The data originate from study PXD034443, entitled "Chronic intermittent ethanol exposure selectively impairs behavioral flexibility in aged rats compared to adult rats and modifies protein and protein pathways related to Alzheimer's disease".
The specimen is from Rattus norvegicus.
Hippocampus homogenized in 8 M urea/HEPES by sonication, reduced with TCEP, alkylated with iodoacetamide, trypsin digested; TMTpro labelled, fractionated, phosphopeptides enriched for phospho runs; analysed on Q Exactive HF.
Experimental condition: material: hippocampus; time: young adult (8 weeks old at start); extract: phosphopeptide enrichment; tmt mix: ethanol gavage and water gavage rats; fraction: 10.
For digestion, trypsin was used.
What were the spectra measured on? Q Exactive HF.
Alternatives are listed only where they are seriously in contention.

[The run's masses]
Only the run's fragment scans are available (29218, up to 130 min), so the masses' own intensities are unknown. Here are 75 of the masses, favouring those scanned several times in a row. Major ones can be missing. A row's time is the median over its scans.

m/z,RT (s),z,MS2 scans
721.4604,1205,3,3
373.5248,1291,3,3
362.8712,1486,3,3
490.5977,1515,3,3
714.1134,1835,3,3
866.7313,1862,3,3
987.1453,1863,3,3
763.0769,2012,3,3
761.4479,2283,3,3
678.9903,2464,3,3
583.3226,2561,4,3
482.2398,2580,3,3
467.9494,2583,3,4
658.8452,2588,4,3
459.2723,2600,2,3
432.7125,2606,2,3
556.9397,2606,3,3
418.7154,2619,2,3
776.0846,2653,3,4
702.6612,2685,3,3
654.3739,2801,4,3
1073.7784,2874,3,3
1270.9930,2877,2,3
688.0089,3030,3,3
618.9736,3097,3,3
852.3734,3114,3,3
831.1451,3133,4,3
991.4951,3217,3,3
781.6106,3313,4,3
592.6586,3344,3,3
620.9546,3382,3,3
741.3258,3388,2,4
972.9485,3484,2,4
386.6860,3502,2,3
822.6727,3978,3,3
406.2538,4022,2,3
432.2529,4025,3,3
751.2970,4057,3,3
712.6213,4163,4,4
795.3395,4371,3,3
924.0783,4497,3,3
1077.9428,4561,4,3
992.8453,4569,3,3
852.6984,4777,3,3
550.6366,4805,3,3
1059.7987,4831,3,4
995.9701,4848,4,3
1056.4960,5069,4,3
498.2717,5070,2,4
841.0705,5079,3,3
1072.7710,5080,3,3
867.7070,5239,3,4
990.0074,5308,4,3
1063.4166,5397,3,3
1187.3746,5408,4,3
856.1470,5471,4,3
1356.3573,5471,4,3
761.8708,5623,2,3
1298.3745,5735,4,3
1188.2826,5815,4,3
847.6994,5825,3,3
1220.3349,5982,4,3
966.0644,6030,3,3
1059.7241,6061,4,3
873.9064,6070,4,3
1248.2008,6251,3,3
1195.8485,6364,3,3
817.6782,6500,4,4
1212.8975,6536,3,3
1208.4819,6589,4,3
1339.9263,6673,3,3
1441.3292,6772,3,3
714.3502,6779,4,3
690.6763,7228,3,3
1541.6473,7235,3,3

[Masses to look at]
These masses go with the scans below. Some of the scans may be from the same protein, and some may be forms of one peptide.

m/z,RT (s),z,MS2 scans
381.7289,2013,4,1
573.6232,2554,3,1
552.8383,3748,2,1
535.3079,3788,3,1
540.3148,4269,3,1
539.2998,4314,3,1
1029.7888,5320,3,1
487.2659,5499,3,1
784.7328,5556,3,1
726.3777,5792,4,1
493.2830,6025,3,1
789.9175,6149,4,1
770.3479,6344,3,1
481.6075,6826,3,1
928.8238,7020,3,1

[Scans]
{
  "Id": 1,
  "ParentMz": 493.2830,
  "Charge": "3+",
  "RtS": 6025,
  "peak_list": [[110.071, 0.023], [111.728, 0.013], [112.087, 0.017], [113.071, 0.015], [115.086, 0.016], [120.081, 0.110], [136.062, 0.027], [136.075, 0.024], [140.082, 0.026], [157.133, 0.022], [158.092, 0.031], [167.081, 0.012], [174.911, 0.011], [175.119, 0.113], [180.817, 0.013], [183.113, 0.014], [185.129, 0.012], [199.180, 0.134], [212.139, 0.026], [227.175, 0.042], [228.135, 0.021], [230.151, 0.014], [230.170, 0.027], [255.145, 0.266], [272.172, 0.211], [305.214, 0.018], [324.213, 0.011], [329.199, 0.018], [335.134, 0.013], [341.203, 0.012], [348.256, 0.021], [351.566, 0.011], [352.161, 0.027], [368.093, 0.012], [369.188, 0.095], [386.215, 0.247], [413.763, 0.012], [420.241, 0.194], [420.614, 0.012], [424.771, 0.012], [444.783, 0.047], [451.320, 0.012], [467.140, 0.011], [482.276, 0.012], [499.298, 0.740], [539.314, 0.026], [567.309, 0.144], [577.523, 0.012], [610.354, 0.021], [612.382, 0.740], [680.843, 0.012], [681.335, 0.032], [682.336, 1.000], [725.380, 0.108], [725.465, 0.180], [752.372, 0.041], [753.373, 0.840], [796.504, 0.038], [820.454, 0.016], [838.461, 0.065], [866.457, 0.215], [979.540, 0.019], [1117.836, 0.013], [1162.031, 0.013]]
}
Ions assigned:
- immonium R-NH3, 112.087
- immonium F, 120.081
- internal-AL-CO, 157.133
- y1-NH3, 158.092
- y1, 175.119
- internal-AL, 185.129
- internal-LL-CO, 199.180
- internal-LL, 227.175
- internal-IN, 228.135
- y2-NH3, 255.145
- y2, 272.172
- cleaved tag, 305.214
- y3-NH3, 369.188
- y3, 386.215
- b1, 420.241
- y4-NH3, 482.276
- y4, 499.298
- a2, 539.314
- b2, 567.309
- y5, 612.382
- b3, 682.336
- a4, 725.380
- y6, 725.465
- b4, 753.373
- y7, 796.504
- a5, 838.461
- b5, 866.457
- b6, 979.540
Proposed sequence: [+304.2071]-DFDALLINPR, very high

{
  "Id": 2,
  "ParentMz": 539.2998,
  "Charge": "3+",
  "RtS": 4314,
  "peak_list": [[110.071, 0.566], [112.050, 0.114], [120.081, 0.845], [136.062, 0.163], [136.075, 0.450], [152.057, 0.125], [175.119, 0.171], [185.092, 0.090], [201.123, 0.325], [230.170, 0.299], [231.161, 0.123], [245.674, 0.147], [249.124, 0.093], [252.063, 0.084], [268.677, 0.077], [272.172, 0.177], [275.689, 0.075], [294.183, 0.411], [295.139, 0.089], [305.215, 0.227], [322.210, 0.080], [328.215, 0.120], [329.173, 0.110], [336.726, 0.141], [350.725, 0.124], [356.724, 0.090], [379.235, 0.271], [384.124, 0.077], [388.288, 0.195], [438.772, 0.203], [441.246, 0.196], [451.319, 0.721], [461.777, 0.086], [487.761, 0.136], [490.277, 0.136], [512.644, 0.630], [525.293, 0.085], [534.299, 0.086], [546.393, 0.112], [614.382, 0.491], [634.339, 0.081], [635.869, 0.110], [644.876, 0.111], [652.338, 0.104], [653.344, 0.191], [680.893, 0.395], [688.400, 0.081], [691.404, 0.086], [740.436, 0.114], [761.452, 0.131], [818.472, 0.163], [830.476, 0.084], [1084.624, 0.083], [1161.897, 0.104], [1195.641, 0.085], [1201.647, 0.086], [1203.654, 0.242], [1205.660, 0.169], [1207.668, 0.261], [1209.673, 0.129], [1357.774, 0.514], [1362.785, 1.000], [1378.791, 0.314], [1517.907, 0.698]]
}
Ions assigned:
- immonium F, 120.081
- immonium Y, 136.075
- b1++, 231.161
- b3-H3PO4++, 294.183
- cleaved tag, 305.215
- b4-H3PO4++, 350.725
- b5-H3PO4++, 379.235
- y1, 451.319
- b7-H3PO4++, 534.299
- y2, 614.382
- y3, 761.452
- y4, 818.472
Proposed sequence: [+304.2071]-RGS[+79.9663]LGFYK[+304.2071], high

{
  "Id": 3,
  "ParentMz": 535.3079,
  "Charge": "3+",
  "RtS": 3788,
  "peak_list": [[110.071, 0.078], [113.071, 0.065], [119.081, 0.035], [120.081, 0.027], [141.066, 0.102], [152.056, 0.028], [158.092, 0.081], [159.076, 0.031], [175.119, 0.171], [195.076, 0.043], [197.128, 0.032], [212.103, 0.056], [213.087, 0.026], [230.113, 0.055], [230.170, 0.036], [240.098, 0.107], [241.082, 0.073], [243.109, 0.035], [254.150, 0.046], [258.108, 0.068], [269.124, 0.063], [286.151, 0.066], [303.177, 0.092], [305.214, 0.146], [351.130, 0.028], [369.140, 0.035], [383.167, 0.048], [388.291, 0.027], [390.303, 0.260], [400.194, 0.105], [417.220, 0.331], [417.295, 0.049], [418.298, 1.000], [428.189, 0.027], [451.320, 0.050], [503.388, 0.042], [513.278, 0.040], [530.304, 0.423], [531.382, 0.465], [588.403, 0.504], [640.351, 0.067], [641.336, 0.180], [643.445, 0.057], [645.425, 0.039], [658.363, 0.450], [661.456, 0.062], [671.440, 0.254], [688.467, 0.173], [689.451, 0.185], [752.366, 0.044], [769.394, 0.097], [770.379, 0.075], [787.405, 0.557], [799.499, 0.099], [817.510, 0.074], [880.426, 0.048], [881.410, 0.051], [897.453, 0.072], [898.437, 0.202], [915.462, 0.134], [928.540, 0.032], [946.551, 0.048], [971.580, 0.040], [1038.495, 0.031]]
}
Ions assigned:
- internal-GT-H2O, 141.066
- y1-NH3, 158.092
- internal-GT, 159.076
- y1, 175.119
- internal-TQ-H2O, 212.103
- internal-TQ, 230.113
- internal-QE-H2O, 240.098
- internal-NQ, 243.109
- internal-QE, 258.108
- y2-NH3, 286.151
- y2, 303.177
- cleaved tag, 305.214
- a1, 390.303
- y3-NH3, 400.194
- y3, 417.220
- b1, 418.298
- a2, 503.388
- y4-NH3, 513.278
- y4, 530.304
- b2, 531.382
- b3, 588.403
- y5-NH3, 641.336
- y5, 658.363
- a4, 661.456
- b4-H2O, 671.440
- b4, 689.451
- y6-H2O, 769.394
- y6-NH3, 770.379
- y6, 787.405
- b5-H2O, 799.499
- b5, 817.510
- y7-H2O, 897.453
- y7-NH3, 898.437
- y7, 915.462
- b6-H2O, 928.540
- b6, 946.551
Proposed sequence: [+304.2071]-IIGTQEQLNQR, very high

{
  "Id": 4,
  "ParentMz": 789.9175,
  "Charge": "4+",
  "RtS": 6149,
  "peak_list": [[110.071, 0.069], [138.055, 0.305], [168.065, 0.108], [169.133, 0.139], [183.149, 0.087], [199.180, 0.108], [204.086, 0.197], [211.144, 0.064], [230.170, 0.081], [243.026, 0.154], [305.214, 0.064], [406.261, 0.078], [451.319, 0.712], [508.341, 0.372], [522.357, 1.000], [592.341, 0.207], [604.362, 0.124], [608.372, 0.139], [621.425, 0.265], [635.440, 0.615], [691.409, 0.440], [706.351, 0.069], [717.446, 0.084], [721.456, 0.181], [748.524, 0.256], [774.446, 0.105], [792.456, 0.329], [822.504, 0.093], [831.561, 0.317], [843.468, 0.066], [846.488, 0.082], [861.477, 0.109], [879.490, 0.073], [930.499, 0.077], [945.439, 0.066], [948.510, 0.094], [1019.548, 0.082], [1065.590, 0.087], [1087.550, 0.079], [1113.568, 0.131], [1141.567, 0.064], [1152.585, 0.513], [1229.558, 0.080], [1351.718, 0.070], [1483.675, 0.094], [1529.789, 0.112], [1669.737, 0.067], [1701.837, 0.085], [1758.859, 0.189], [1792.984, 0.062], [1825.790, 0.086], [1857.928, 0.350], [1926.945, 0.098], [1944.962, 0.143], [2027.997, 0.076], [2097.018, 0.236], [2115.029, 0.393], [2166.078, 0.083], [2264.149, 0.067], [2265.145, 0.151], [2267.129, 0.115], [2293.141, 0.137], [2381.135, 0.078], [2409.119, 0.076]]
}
Ions assigned:
- immonium H, 110.071
- cleaved tag, 305.214
- b1, 406.261
- y1, 451.319
- y2, 522.357
- b2, 592.341
- y3, 635.440
- b3, 691.409
- y4, 748.524
- b4-H2O, 774.446
- b4, 792.456
- b5, 879.490
- b6-H2O, 948.510
- b7-H2O, 1019.548
- y18-NH3++, 1087.550
- b8, 1152.585
- b13, 1701.837
- b14, 1758.859
- b15, 1857.928
- b16-H2O, 1926.945
- b16, 1944.962
- b17-H2O, 2027.997
- b18-H3PO4, 2115.029
- a20, 2381.135
- b20, 2409.119
Proposed sequence: [+304.2071]-TWVTSSADPVSEHGVSTS[+79.9663]PVLLAK[+304.2071], moderate; else [+304.2071]-TWVTSSADPVSEHGVS[+79.9663]TSPVLLAK[+304.2071], very low; else [+304.2071]-TWVTSSADPVSEHGVST[+79.9663]SPVLLAK[+304.2071], very low
The site of the modification is ambiguous.

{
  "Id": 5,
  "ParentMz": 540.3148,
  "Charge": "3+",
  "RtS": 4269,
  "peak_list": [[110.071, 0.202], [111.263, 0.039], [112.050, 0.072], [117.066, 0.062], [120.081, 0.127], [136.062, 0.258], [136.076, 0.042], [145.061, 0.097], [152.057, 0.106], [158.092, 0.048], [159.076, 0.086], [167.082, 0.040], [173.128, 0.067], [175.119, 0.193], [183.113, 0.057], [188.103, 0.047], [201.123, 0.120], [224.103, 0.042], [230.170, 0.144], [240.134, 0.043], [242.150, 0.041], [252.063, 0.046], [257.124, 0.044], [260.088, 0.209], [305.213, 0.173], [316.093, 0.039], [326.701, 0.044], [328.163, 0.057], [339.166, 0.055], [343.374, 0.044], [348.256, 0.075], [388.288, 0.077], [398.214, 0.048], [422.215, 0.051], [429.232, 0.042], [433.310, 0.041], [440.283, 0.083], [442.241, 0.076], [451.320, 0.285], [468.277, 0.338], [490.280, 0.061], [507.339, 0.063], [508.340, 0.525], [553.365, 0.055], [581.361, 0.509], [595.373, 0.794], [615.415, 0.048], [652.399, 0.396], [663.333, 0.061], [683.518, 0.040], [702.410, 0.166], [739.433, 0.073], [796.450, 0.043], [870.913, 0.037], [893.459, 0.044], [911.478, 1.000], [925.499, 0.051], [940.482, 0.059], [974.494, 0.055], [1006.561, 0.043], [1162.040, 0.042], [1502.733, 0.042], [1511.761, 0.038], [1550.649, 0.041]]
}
Ions assigned:
- internal-SG-CO, 117.066
- immonium Y, 136.076
- internal-SG, 145.061
- internal-AS, 159.076
- internal-IS-CO, 173.128
- internal-IS-H2O, 183.113
- internal-IS, 201.123
- internal-SGD, 260.088
- cleaved tag, 305.213
- y1-H2O, 433.310
- a1, 440.283
- y1, 451.320
- b1, 468.277
- y2, 508.340
- a2, 553.365
- b2, 581.361
- y3, 595.373
- b3, 652.399
- b4, 739.433
- b5, 796.450
- b6-H2O, 893.459
- b6, 911.478
- b7-H2O, 1006.561
Proposed sequence: [+304.2071]-YIASGDISGK[+304.2071], very high

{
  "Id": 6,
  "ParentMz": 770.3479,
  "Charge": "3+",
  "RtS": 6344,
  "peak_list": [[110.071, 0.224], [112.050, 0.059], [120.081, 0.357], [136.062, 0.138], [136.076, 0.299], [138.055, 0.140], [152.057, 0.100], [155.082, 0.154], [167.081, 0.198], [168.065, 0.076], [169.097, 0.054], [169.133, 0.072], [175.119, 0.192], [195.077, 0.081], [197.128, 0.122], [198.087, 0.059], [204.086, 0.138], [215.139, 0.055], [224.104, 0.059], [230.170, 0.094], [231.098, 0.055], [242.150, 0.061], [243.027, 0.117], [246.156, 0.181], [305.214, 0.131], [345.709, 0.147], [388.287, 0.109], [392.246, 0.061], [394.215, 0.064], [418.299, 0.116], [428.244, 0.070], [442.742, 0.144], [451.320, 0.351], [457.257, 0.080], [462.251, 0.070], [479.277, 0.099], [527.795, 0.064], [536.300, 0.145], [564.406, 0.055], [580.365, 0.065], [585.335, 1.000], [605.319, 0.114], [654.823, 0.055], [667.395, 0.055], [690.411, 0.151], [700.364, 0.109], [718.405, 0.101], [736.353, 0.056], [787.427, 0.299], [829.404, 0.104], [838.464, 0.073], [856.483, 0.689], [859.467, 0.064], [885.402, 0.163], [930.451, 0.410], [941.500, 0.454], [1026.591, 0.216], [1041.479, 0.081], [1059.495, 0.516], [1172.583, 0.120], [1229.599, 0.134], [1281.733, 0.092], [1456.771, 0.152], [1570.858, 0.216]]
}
Ions assigned:
- y1, 175.119
- y2, 246.156
- cleaved tag, 305.214
- b1, 392.246
- b2, 479.277
- b3, 536.300
- y5, 585.335
- b4-H3PO4, 605.319
- y12-H2O++, 654.823
- y6, 700.364
- b5-H3PO4, 718.405
- y7, 829.404
- b6-H3PO4, 885.402
- y8, 930.451
- y9-H2O, 1041.479
- y9, 1059.495
- y10, 1172.583
- y11, 1229.599
Proposed sequence: [+304.2071]-SSGS[+79.9663]LS[+79.9663]PGLETEDPLEAR, very high

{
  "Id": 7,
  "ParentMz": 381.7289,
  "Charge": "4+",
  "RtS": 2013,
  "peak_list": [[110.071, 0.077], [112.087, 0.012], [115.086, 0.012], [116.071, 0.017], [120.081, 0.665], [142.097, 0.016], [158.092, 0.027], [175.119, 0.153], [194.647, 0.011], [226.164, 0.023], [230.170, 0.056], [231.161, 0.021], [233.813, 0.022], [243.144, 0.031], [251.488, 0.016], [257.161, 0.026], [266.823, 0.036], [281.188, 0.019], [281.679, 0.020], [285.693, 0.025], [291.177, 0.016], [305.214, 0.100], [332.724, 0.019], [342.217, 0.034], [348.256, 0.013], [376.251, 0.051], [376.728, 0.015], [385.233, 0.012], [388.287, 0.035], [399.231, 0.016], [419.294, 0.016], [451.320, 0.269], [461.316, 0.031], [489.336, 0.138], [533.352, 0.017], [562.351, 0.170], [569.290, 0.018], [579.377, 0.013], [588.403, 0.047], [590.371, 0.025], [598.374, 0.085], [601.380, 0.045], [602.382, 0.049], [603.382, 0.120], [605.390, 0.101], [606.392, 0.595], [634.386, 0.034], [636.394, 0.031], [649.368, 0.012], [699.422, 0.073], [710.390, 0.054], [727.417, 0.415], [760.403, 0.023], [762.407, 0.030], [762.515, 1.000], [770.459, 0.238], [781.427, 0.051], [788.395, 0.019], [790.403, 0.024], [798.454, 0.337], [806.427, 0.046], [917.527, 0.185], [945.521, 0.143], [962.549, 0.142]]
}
Ions assigned:
- immonium H, 110.071
- immonium R-NH3, 112.087
- immonium F, 120.081
- y1++, 226.164
- b1++, 231.161
- b3+++, 243.144
- b4+++, 266.823
- y2-NH3++, 281.679
- b2-NH3++, 291.177
- cleaved tag, 305.214
- y1, 451.320
- b1, 461.316
- y2-NH3, 562.351
- y2, 579.377
- b2, 598.374
- a3, 699.422
- b3-NH3, 710.390
- b3, 727.417
- a4, 770.459
- b4-NH3, 781.427
- b4, 798.454
- a5, 917.527
- b5, 945.521
Proposed sequence: [+304.2071]-RHEAFQK[+304.2071], very high

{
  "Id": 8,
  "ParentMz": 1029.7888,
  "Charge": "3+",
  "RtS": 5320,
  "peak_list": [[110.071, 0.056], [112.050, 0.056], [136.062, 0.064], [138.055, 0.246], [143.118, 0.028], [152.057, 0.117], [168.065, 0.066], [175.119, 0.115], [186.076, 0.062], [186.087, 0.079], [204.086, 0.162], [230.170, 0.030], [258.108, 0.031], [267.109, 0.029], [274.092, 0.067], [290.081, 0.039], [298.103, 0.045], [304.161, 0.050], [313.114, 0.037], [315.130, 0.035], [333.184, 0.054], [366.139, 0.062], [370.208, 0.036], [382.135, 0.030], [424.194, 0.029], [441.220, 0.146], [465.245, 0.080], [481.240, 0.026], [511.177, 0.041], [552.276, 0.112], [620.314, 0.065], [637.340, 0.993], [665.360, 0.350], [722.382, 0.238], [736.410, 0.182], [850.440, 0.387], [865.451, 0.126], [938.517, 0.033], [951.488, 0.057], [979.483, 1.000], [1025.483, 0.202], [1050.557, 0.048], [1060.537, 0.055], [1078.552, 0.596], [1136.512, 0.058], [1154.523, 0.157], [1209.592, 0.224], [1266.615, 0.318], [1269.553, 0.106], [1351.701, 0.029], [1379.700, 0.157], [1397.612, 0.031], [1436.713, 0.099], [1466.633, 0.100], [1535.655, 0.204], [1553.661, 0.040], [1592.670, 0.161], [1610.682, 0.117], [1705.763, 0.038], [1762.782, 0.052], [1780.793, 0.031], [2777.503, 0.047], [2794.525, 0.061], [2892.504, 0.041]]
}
Ions assigned:
- immonium H, 110.071
- y1, 175.119
- internal-GQ, 186.087
- internal-QE, 258.108
- internal-HE, 267.109
- internal-EC[+57.0215], 290.081
- y2, 304.161
- internal-GQE, 315.130
- y3-NH3, 424.194
- y3, 441.220
- b1, 465.245
- b2, 552.276
- y5-NH3, 620.314
- y5, 637.340
- b3, 665.360
- b4, 722.382
- y6, 736.410
- b5, 850.440
- y7, 865.451
- a6, 951.488
- b6, 979.483
- y8, 1025.483
- a7, 1050.557
- b7-H2O, 1060.537
- b7, 1078.552
- y9-H2O, 1136.512
- y9, 1154.523
- b8, 1209.592
- b9, 1266.615
- y10, 1269.553
- a10, 1351.701
- b10, 1379.700
- y11, 1397.612
- b11, 1436.713
- y12-H3PO4, 1466.633
- y13-H3PO4, 1553.661
- y14-H3PO4, 1610.682
- y16-H3PO4, 1780.793
Proposed sequence: [+304.2071]-C[+57.0215]SLGQEVMGIGSS[+79.9663]QDEC[+57.0215]EVPVHER, high; else [+304.2071]-C[+57.0215]SLGQEVMGIGS[+79.9663]SQDEC[+57.0215]EVPVHER, very low
The site of the modification is ambiguous.

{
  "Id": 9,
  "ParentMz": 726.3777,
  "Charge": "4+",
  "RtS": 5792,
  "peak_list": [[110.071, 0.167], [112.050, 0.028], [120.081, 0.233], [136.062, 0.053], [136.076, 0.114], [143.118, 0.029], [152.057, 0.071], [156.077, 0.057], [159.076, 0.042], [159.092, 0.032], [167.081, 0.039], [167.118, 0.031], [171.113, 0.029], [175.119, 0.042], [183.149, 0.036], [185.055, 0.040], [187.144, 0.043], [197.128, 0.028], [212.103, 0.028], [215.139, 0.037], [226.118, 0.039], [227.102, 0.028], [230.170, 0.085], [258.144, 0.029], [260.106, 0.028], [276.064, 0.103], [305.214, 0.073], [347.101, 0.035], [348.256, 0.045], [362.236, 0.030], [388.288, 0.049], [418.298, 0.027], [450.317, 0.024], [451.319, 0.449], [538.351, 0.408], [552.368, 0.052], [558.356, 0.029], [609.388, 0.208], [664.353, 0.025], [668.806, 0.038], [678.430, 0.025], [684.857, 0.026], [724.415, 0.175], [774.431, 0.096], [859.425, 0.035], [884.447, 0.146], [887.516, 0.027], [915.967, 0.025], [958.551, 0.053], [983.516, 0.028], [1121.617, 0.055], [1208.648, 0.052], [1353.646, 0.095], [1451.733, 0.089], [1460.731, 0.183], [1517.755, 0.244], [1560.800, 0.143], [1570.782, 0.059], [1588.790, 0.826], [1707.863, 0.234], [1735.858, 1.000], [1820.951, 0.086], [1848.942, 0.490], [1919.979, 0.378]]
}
Ions assigned:
- immonium H, 110.071
- immonium F, 120.081
- immonium Y, 136.076
- internal-AV-CO, 143.118
- internal-AS, 159.076
- internal-AV, 171.113
- internal-PV, 197.128
- internal-VC[+57.0215], 260.106
- internal-C[+57.0215]D, 276.064
- cleaved tag, 305.214
- internal-C[+57.0215]DA, 347.101
- b1, 362.236
- y1, 451.319
- y2, 538.351
- b3, 558.356
- y3, 609.388
- b10-H2O++, 664.353
- y10-NH3++, 684.857
- y4, 724.415
- b5, 774.431
- b14-H2O++, 859.425
- y5, 884.447
- b6, 887.516
- b15-H2O++, 915.967
- b7, 958.551
- y6, 983.516
- b8, 1121.617
- b9, 1208.648
- b11, 1460.731
- b12, 1517.755
- a13, 1560.800
- b13-H2O, 1570.782
- b13, 1588.790
- a14, 1707.863
- b14, 1735.858
- a15, 1820.951
- b15, 1848.942
- b16, 1919.979
Proposed sequence: [+304.2071]-GPVTDLAYSHDGAFLAVC[+57.0215]DASK[+304.2071], very high

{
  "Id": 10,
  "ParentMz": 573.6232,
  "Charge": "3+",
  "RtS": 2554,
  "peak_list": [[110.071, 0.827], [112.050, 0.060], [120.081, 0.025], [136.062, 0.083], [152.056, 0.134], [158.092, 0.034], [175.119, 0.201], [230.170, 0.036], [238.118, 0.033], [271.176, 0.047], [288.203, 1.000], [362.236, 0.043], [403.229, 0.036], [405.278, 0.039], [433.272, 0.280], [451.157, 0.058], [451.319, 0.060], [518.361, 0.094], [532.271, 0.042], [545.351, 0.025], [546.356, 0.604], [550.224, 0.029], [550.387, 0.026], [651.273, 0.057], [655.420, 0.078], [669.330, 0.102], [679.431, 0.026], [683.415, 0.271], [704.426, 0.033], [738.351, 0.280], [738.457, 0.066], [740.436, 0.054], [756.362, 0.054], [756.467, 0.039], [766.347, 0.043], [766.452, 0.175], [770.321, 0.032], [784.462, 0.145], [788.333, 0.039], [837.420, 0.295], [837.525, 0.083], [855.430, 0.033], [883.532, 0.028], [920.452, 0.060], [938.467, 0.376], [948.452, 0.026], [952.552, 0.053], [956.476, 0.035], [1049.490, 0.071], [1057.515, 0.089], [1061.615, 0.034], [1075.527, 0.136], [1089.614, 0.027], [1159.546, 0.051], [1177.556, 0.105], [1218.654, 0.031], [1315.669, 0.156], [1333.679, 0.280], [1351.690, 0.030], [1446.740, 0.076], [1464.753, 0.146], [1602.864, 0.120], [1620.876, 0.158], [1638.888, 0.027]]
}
Ions assigned:
- immonium H, 110.071
- y1-NH3, 158.092
- y1, 175.119
- y2-NH3, 271.176
- y2, 288.203
- b1, 362.236
- y3, 403.229
- a2, 405.278
- b2, 433.272
- a3, 518.361
- y4, 532.271
- b3, 546.356
- a4, 655.420
- y5, 669.330
- b4, 683.415
- y6-H3PO4, 738.351
- a5, 756.467
- b5-H2O, 766.452
- b5, 784.462
- y7-H3PO4, 837.420
- b6, 883.532
- y8-H3PO4, 938.467
- b7-H3PO4, 952.552
- y9-H3PO4, 1075.527
- b8-H3PO4, 1089.614
- b9-H3PO4, 1218.654
- b10-H3PO4, 1333.679
Proposed sequence: [+304.2071]-GALHTVS[+79.9663]HEDIR, very high

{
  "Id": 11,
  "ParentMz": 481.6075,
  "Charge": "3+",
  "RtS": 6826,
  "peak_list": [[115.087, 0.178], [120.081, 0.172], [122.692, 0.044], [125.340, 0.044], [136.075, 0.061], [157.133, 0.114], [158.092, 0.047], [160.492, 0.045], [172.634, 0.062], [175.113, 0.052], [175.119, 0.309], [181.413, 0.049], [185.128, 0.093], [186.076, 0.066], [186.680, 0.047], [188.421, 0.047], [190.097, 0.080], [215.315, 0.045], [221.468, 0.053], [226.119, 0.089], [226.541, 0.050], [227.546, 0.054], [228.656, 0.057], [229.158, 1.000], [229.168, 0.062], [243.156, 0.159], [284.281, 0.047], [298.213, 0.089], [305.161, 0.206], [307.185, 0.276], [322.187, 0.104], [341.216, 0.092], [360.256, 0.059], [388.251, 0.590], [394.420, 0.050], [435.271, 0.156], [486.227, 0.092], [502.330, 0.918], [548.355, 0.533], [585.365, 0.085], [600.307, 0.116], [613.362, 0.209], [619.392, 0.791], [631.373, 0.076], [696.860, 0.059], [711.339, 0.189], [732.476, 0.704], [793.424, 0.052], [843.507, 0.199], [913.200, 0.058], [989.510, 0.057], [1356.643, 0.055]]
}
Ions assigned:
- immonium F, 120.081
- internal-LA-CO, 157.133
- y1-NH3, 158.092
- y1, 175.119
- internal-LA, 185.128
- internal-PQ, 226.119
- internal-LAL, 298.213
- y2-NH3, 305.161
- y2, 322.187
- y3, 435.271
- b1, 486.227
- y4, 548.355
- b3-H3PO4, 613.362
- y5, 619.392
- b3, 711.339
- y6, 732.476
- y7-NH3, 843.507
Proposed sequence: [+304.2071]-T[+79.9663]PQLALIFR, very high

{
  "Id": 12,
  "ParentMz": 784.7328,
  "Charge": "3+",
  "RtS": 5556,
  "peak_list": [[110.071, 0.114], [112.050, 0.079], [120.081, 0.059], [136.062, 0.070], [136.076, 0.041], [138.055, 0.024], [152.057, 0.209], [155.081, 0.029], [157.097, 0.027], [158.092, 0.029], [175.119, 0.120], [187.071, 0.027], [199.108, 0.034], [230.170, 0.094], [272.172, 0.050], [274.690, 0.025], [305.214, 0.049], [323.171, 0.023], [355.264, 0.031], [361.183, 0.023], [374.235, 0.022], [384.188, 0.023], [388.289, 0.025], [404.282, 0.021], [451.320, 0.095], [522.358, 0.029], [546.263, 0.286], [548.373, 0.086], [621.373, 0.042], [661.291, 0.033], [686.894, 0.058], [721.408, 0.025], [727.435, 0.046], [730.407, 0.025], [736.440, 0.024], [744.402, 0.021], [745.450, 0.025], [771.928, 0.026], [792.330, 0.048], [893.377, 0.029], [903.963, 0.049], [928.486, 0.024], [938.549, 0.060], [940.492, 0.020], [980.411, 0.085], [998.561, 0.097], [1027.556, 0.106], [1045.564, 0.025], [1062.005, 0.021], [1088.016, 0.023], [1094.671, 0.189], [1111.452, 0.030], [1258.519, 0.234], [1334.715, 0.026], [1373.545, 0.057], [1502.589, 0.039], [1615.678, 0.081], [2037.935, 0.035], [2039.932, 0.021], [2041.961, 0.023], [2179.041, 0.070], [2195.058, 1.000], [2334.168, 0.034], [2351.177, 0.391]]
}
Ions assigned:
- immonium F, 120.081
- y1-NH3, 158.092
- y1, 175.119
- cleaved tag, 305.214
- y3, 361.183
- y5, 546.263
- b5++, 621.373
- y6, 661.291
- b6++, 686.894
- b7-H2O++, 721.408
- b7++, 730.407
- b8-H2O++, 771.928
- y7, 792.330
- y8, 893.377
- b10++, 903.963
- y9, 980.411
- b4, 1094.671
- y10, 1111.452
- y11, 1258.519
- y12, 1373.545
- y13, 1502.589
- y14, 1615.678
Proposed sequence: [+304.2071]-K[+304.2071]LEDFMSTMDANGER, very high

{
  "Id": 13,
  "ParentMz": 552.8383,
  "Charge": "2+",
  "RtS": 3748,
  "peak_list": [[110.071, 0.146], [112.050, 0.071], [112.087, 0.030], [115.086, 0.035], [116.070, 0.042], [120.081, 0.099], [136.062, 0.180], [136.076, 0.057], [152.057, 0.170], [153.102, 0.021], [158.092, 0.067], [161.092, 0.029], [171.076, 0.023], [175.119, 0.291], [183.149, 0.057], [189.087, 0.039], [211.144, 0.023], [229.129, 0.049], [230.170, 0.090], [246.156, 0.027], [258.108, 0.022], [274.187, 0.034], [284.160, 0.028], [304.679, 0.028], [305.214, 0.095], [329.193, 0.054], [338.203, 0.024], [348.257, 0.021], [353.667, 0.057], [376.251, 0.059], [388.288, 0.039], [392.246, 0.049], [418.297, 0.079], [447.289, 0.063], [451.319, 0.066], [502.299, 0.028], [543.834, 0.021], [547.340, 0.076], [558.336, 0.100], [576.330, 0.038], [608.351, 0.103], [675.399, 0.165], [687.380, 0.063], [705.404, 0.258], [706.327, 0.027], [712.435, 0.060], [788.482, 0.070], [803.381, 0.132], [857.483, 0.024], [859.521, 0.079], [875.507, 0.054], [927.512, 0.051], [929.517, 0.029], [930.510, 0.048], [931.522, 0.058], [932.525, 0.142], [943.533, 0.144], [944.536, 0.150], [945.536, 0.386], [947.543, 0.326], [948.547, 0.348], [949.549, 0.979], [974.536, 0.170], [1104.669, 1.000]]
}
Ions assigned:
- immonium R-NH3, 112.087
- y1-NH3, 158.092
- y1, 175.119
- y2-NH3, 229.129
- y2, 246.156
- cleaved tag, 305.214
- b1, 418.297
- parent-H2O++, 543.834
- b2, 547.340
- y5, 558.336
- b3, 675.399
- y6, 687.380
- b4, 788.482
- b5, 859.521
- parent, 1104.669
Proposed sequence: [+304.2071]-LEQLAAR, high

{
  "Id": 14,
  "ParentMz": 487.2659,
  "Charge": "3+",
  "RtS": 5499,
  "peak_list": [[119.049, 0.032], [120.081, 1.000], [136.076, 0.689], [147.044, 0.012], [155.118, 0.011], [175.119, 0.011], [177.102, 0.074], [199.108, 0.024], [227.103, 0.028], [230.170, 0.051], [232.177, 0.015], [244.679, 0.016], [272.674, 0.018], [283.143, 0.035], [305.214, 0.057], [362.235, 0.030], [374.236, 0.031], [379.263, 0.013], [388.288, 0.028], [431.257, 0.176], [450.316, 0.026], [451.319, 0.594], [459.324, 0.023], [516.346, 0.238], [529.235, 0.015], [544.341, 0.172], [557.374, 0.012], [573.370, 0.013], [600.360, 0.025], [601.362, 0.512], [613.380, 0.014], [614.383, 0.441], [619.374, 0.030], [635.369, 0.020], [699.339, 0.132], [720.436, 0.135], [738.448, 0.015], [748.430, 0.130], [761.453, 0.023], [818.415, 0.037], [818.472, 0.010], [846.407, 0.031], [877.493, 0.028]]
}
Compared with scan 2, the neutral mass is about 156.10 Da lighter. Recurring here: that scan's y1, y2, y3 and y4.
Ions assigned:
- immonium F, 120.081
- immonium Y, 136.076
- cleaved tag, 305.214
- b1, 362.235
- b2-H3PO4, 431.257
- y1, 451.319
- b2, 529.235
- b3-H3PO4, 544.341
- b4-H3PO4, 601.362
- y2, 614.383
- b4, 699.339
- b5-H3PO4, 748.430
- y3, 761.453
- a5, 818.415
- y4, 818.472
- b5, 846.407
Proposed sequence: [+304.2071]-GS[+79.9663]LGFYK[+304.2071], very high

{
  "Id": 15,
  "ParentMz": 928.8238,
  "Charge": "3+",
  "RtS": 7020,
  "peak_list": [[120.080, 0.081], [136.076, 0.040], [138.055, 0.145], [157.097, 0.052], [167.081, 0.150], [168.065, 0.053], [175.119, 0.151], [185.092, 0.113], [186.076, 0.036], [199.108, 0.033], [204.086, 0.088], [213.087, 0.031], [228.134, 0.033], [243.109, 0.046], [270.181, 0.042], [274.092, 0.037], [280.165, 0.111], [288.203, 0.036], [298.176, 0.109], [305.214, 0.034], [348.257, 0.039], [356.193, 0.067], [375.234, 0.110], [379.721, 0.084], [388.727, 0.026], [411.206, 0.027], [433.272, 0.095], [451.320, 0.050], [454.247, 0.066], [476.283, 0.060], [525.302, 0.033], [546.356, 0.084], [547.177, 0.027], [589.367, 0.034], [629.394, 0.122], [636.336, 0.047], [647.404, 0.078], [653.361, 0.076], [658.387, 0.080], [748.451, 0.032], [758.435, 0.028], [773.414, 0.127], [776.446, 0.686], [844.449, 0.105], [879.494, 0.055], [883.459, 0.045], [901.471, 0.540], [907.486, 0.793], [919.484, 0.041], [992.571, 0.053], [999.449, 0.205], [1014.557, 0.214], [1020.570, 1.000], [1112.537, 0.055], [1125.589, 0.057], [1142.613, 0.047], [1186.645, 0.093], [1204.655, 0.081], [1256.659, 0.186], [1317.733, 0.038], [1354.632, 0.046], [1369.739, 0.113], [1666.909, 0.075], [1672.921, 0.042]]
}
Ions assigned:
- internal-PS-CO, 157.097
- internal-PS-H2O, 167.081
- y1, 175.119
- internal-PS, 185.092
- internal-LN, 228.134
- internal-NQ, 243.109
- internal-LPS-H2O, 280.165
- y2, 288.203
- internal-LPS, 298.176
- cleaved tag, 305.214
- internal-LNQ, 356.193
- y3, 375.234
- b1, 433.272
- y4, 476.283
- internal-PSILN, 525.302
- b2, 546.356
- y5, 589.367
- b3-H2O, 629.394
- b3, 647.404
- internal-PSILNQ, 653.361
- y6-H3PO4, 658.387
- a4, 748.451
- b4-H2O, 758.435
- y7-H3PO4, 773.414
- b4, 776.446
- y8-H3PO4, 844.449
- a5, 879.494
- y9-H3PO4, 901.471
- b5, 907.486
- a6, 992.571
- y9, 999.449
- y10-H3PO4, 1014.557
- b6, 1020.570
- y10, 1112.537
- y11-H3PO4, 1142.613
- b8-H2O, 1186.645
- b8, 1204.655
- y12-H3PO4, 1256.659
- b9, 1317.733
- y12, 1354.632
- y13-H3PO4, 1369.739
- y16-H3PO4, 1666.909
- b12, 1672.921
Proposed sequence: [+304.2071]-QLTEMLPSILNQLGADS[+79.9663]LTSLR, very high

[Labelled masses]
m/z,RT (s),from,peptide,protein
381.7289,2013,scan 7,[+304.2071]-RHEAFQK[+304.2071],Sptbn2
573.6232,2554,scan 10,[+304.2071]-GALHTVS[+79.9663]HEDIR,Ppfia1
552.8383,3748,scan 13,[+304.2071]-LEQLAAR,Sptbn2
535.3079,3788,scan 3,[+304.2071]-IIGTQEQLNQR,Sptbn2
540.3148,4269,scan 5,[+304.2071]-YIASGDISGK[+304.2071],Wdr1
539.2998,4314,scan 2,[+304.2071]-RGS[+79.9663]LGFYK[+304.2071],Sptbn2
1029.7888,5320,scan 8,[+304.2071]-C[+57.0215]SLGQEVMGIGSS[+79.9663]QDEC[+57.0215]EVPVHER (site uncertain),Tnks1bp1
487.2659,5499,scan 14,[+304.2071]-GS[+79.9663]LGFYK[+304.2071],Sptbn2
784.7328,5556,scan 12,[+304.2071]-K[+304.2071]LEDFMSTMDANGER,Sptbn2
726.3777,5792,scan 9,[+304.2071]-GPVTDLAYSHDGAFLAVC[+57.0215]DASK[+304.2071],Wdr1
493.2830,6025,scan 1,[+304.2071]-DFDALLINPR,Gda
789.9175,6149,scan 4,[+304.2071]-TWVTSSADPVSEHGVSTS[+79.9663]PVLLAK[+304.2071] (site uncertain),Tnks1bp1
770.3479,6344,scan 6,[+304.2071]-SSGS[+79.9663]LS[+79.9663]PGLETEDPLEAR,Tnks1bp1
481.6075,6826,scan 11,[+304.2071]-T[+79.9663]PQLALIFR,a variant or close relative of Gda
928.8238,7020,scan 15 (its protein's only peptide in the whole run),[+304.2071]-QLTEMLPSILNQLGADS[+79.9663]LTSLR,Btf3 (rests on one peptide)

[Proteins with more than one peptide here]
- Scans 1 and 11: 2 peptides of Guanine deaminase (Gda, Q9WTT6) or of its close relatives.
- Scans 2, 3, 7, 12, 13 and 14: 6 peptides of Spectrin beta chain, non-erythrocytic 2 (Sptbn2, Q9QWN8). These scans cover residues 423-429, 929-939, 1213-1227, 2054-2060 and 2252-2259 of its 2388 residues.
- Scans 4, 6 and 8: 3 peptides of Tankyrase 1 binding protein 1 (Tnks1bp1, D3ZF26). These scans cover residues 264-287, 789-812 and 1355-1372 of its 1705 residues.
- Scans 5 and 9: 2 peptides of WD repeat-containing protein 1 (Wdr1, Q5RKI0). These scans cover residues 72-81 and 490-511 of its 606 residues.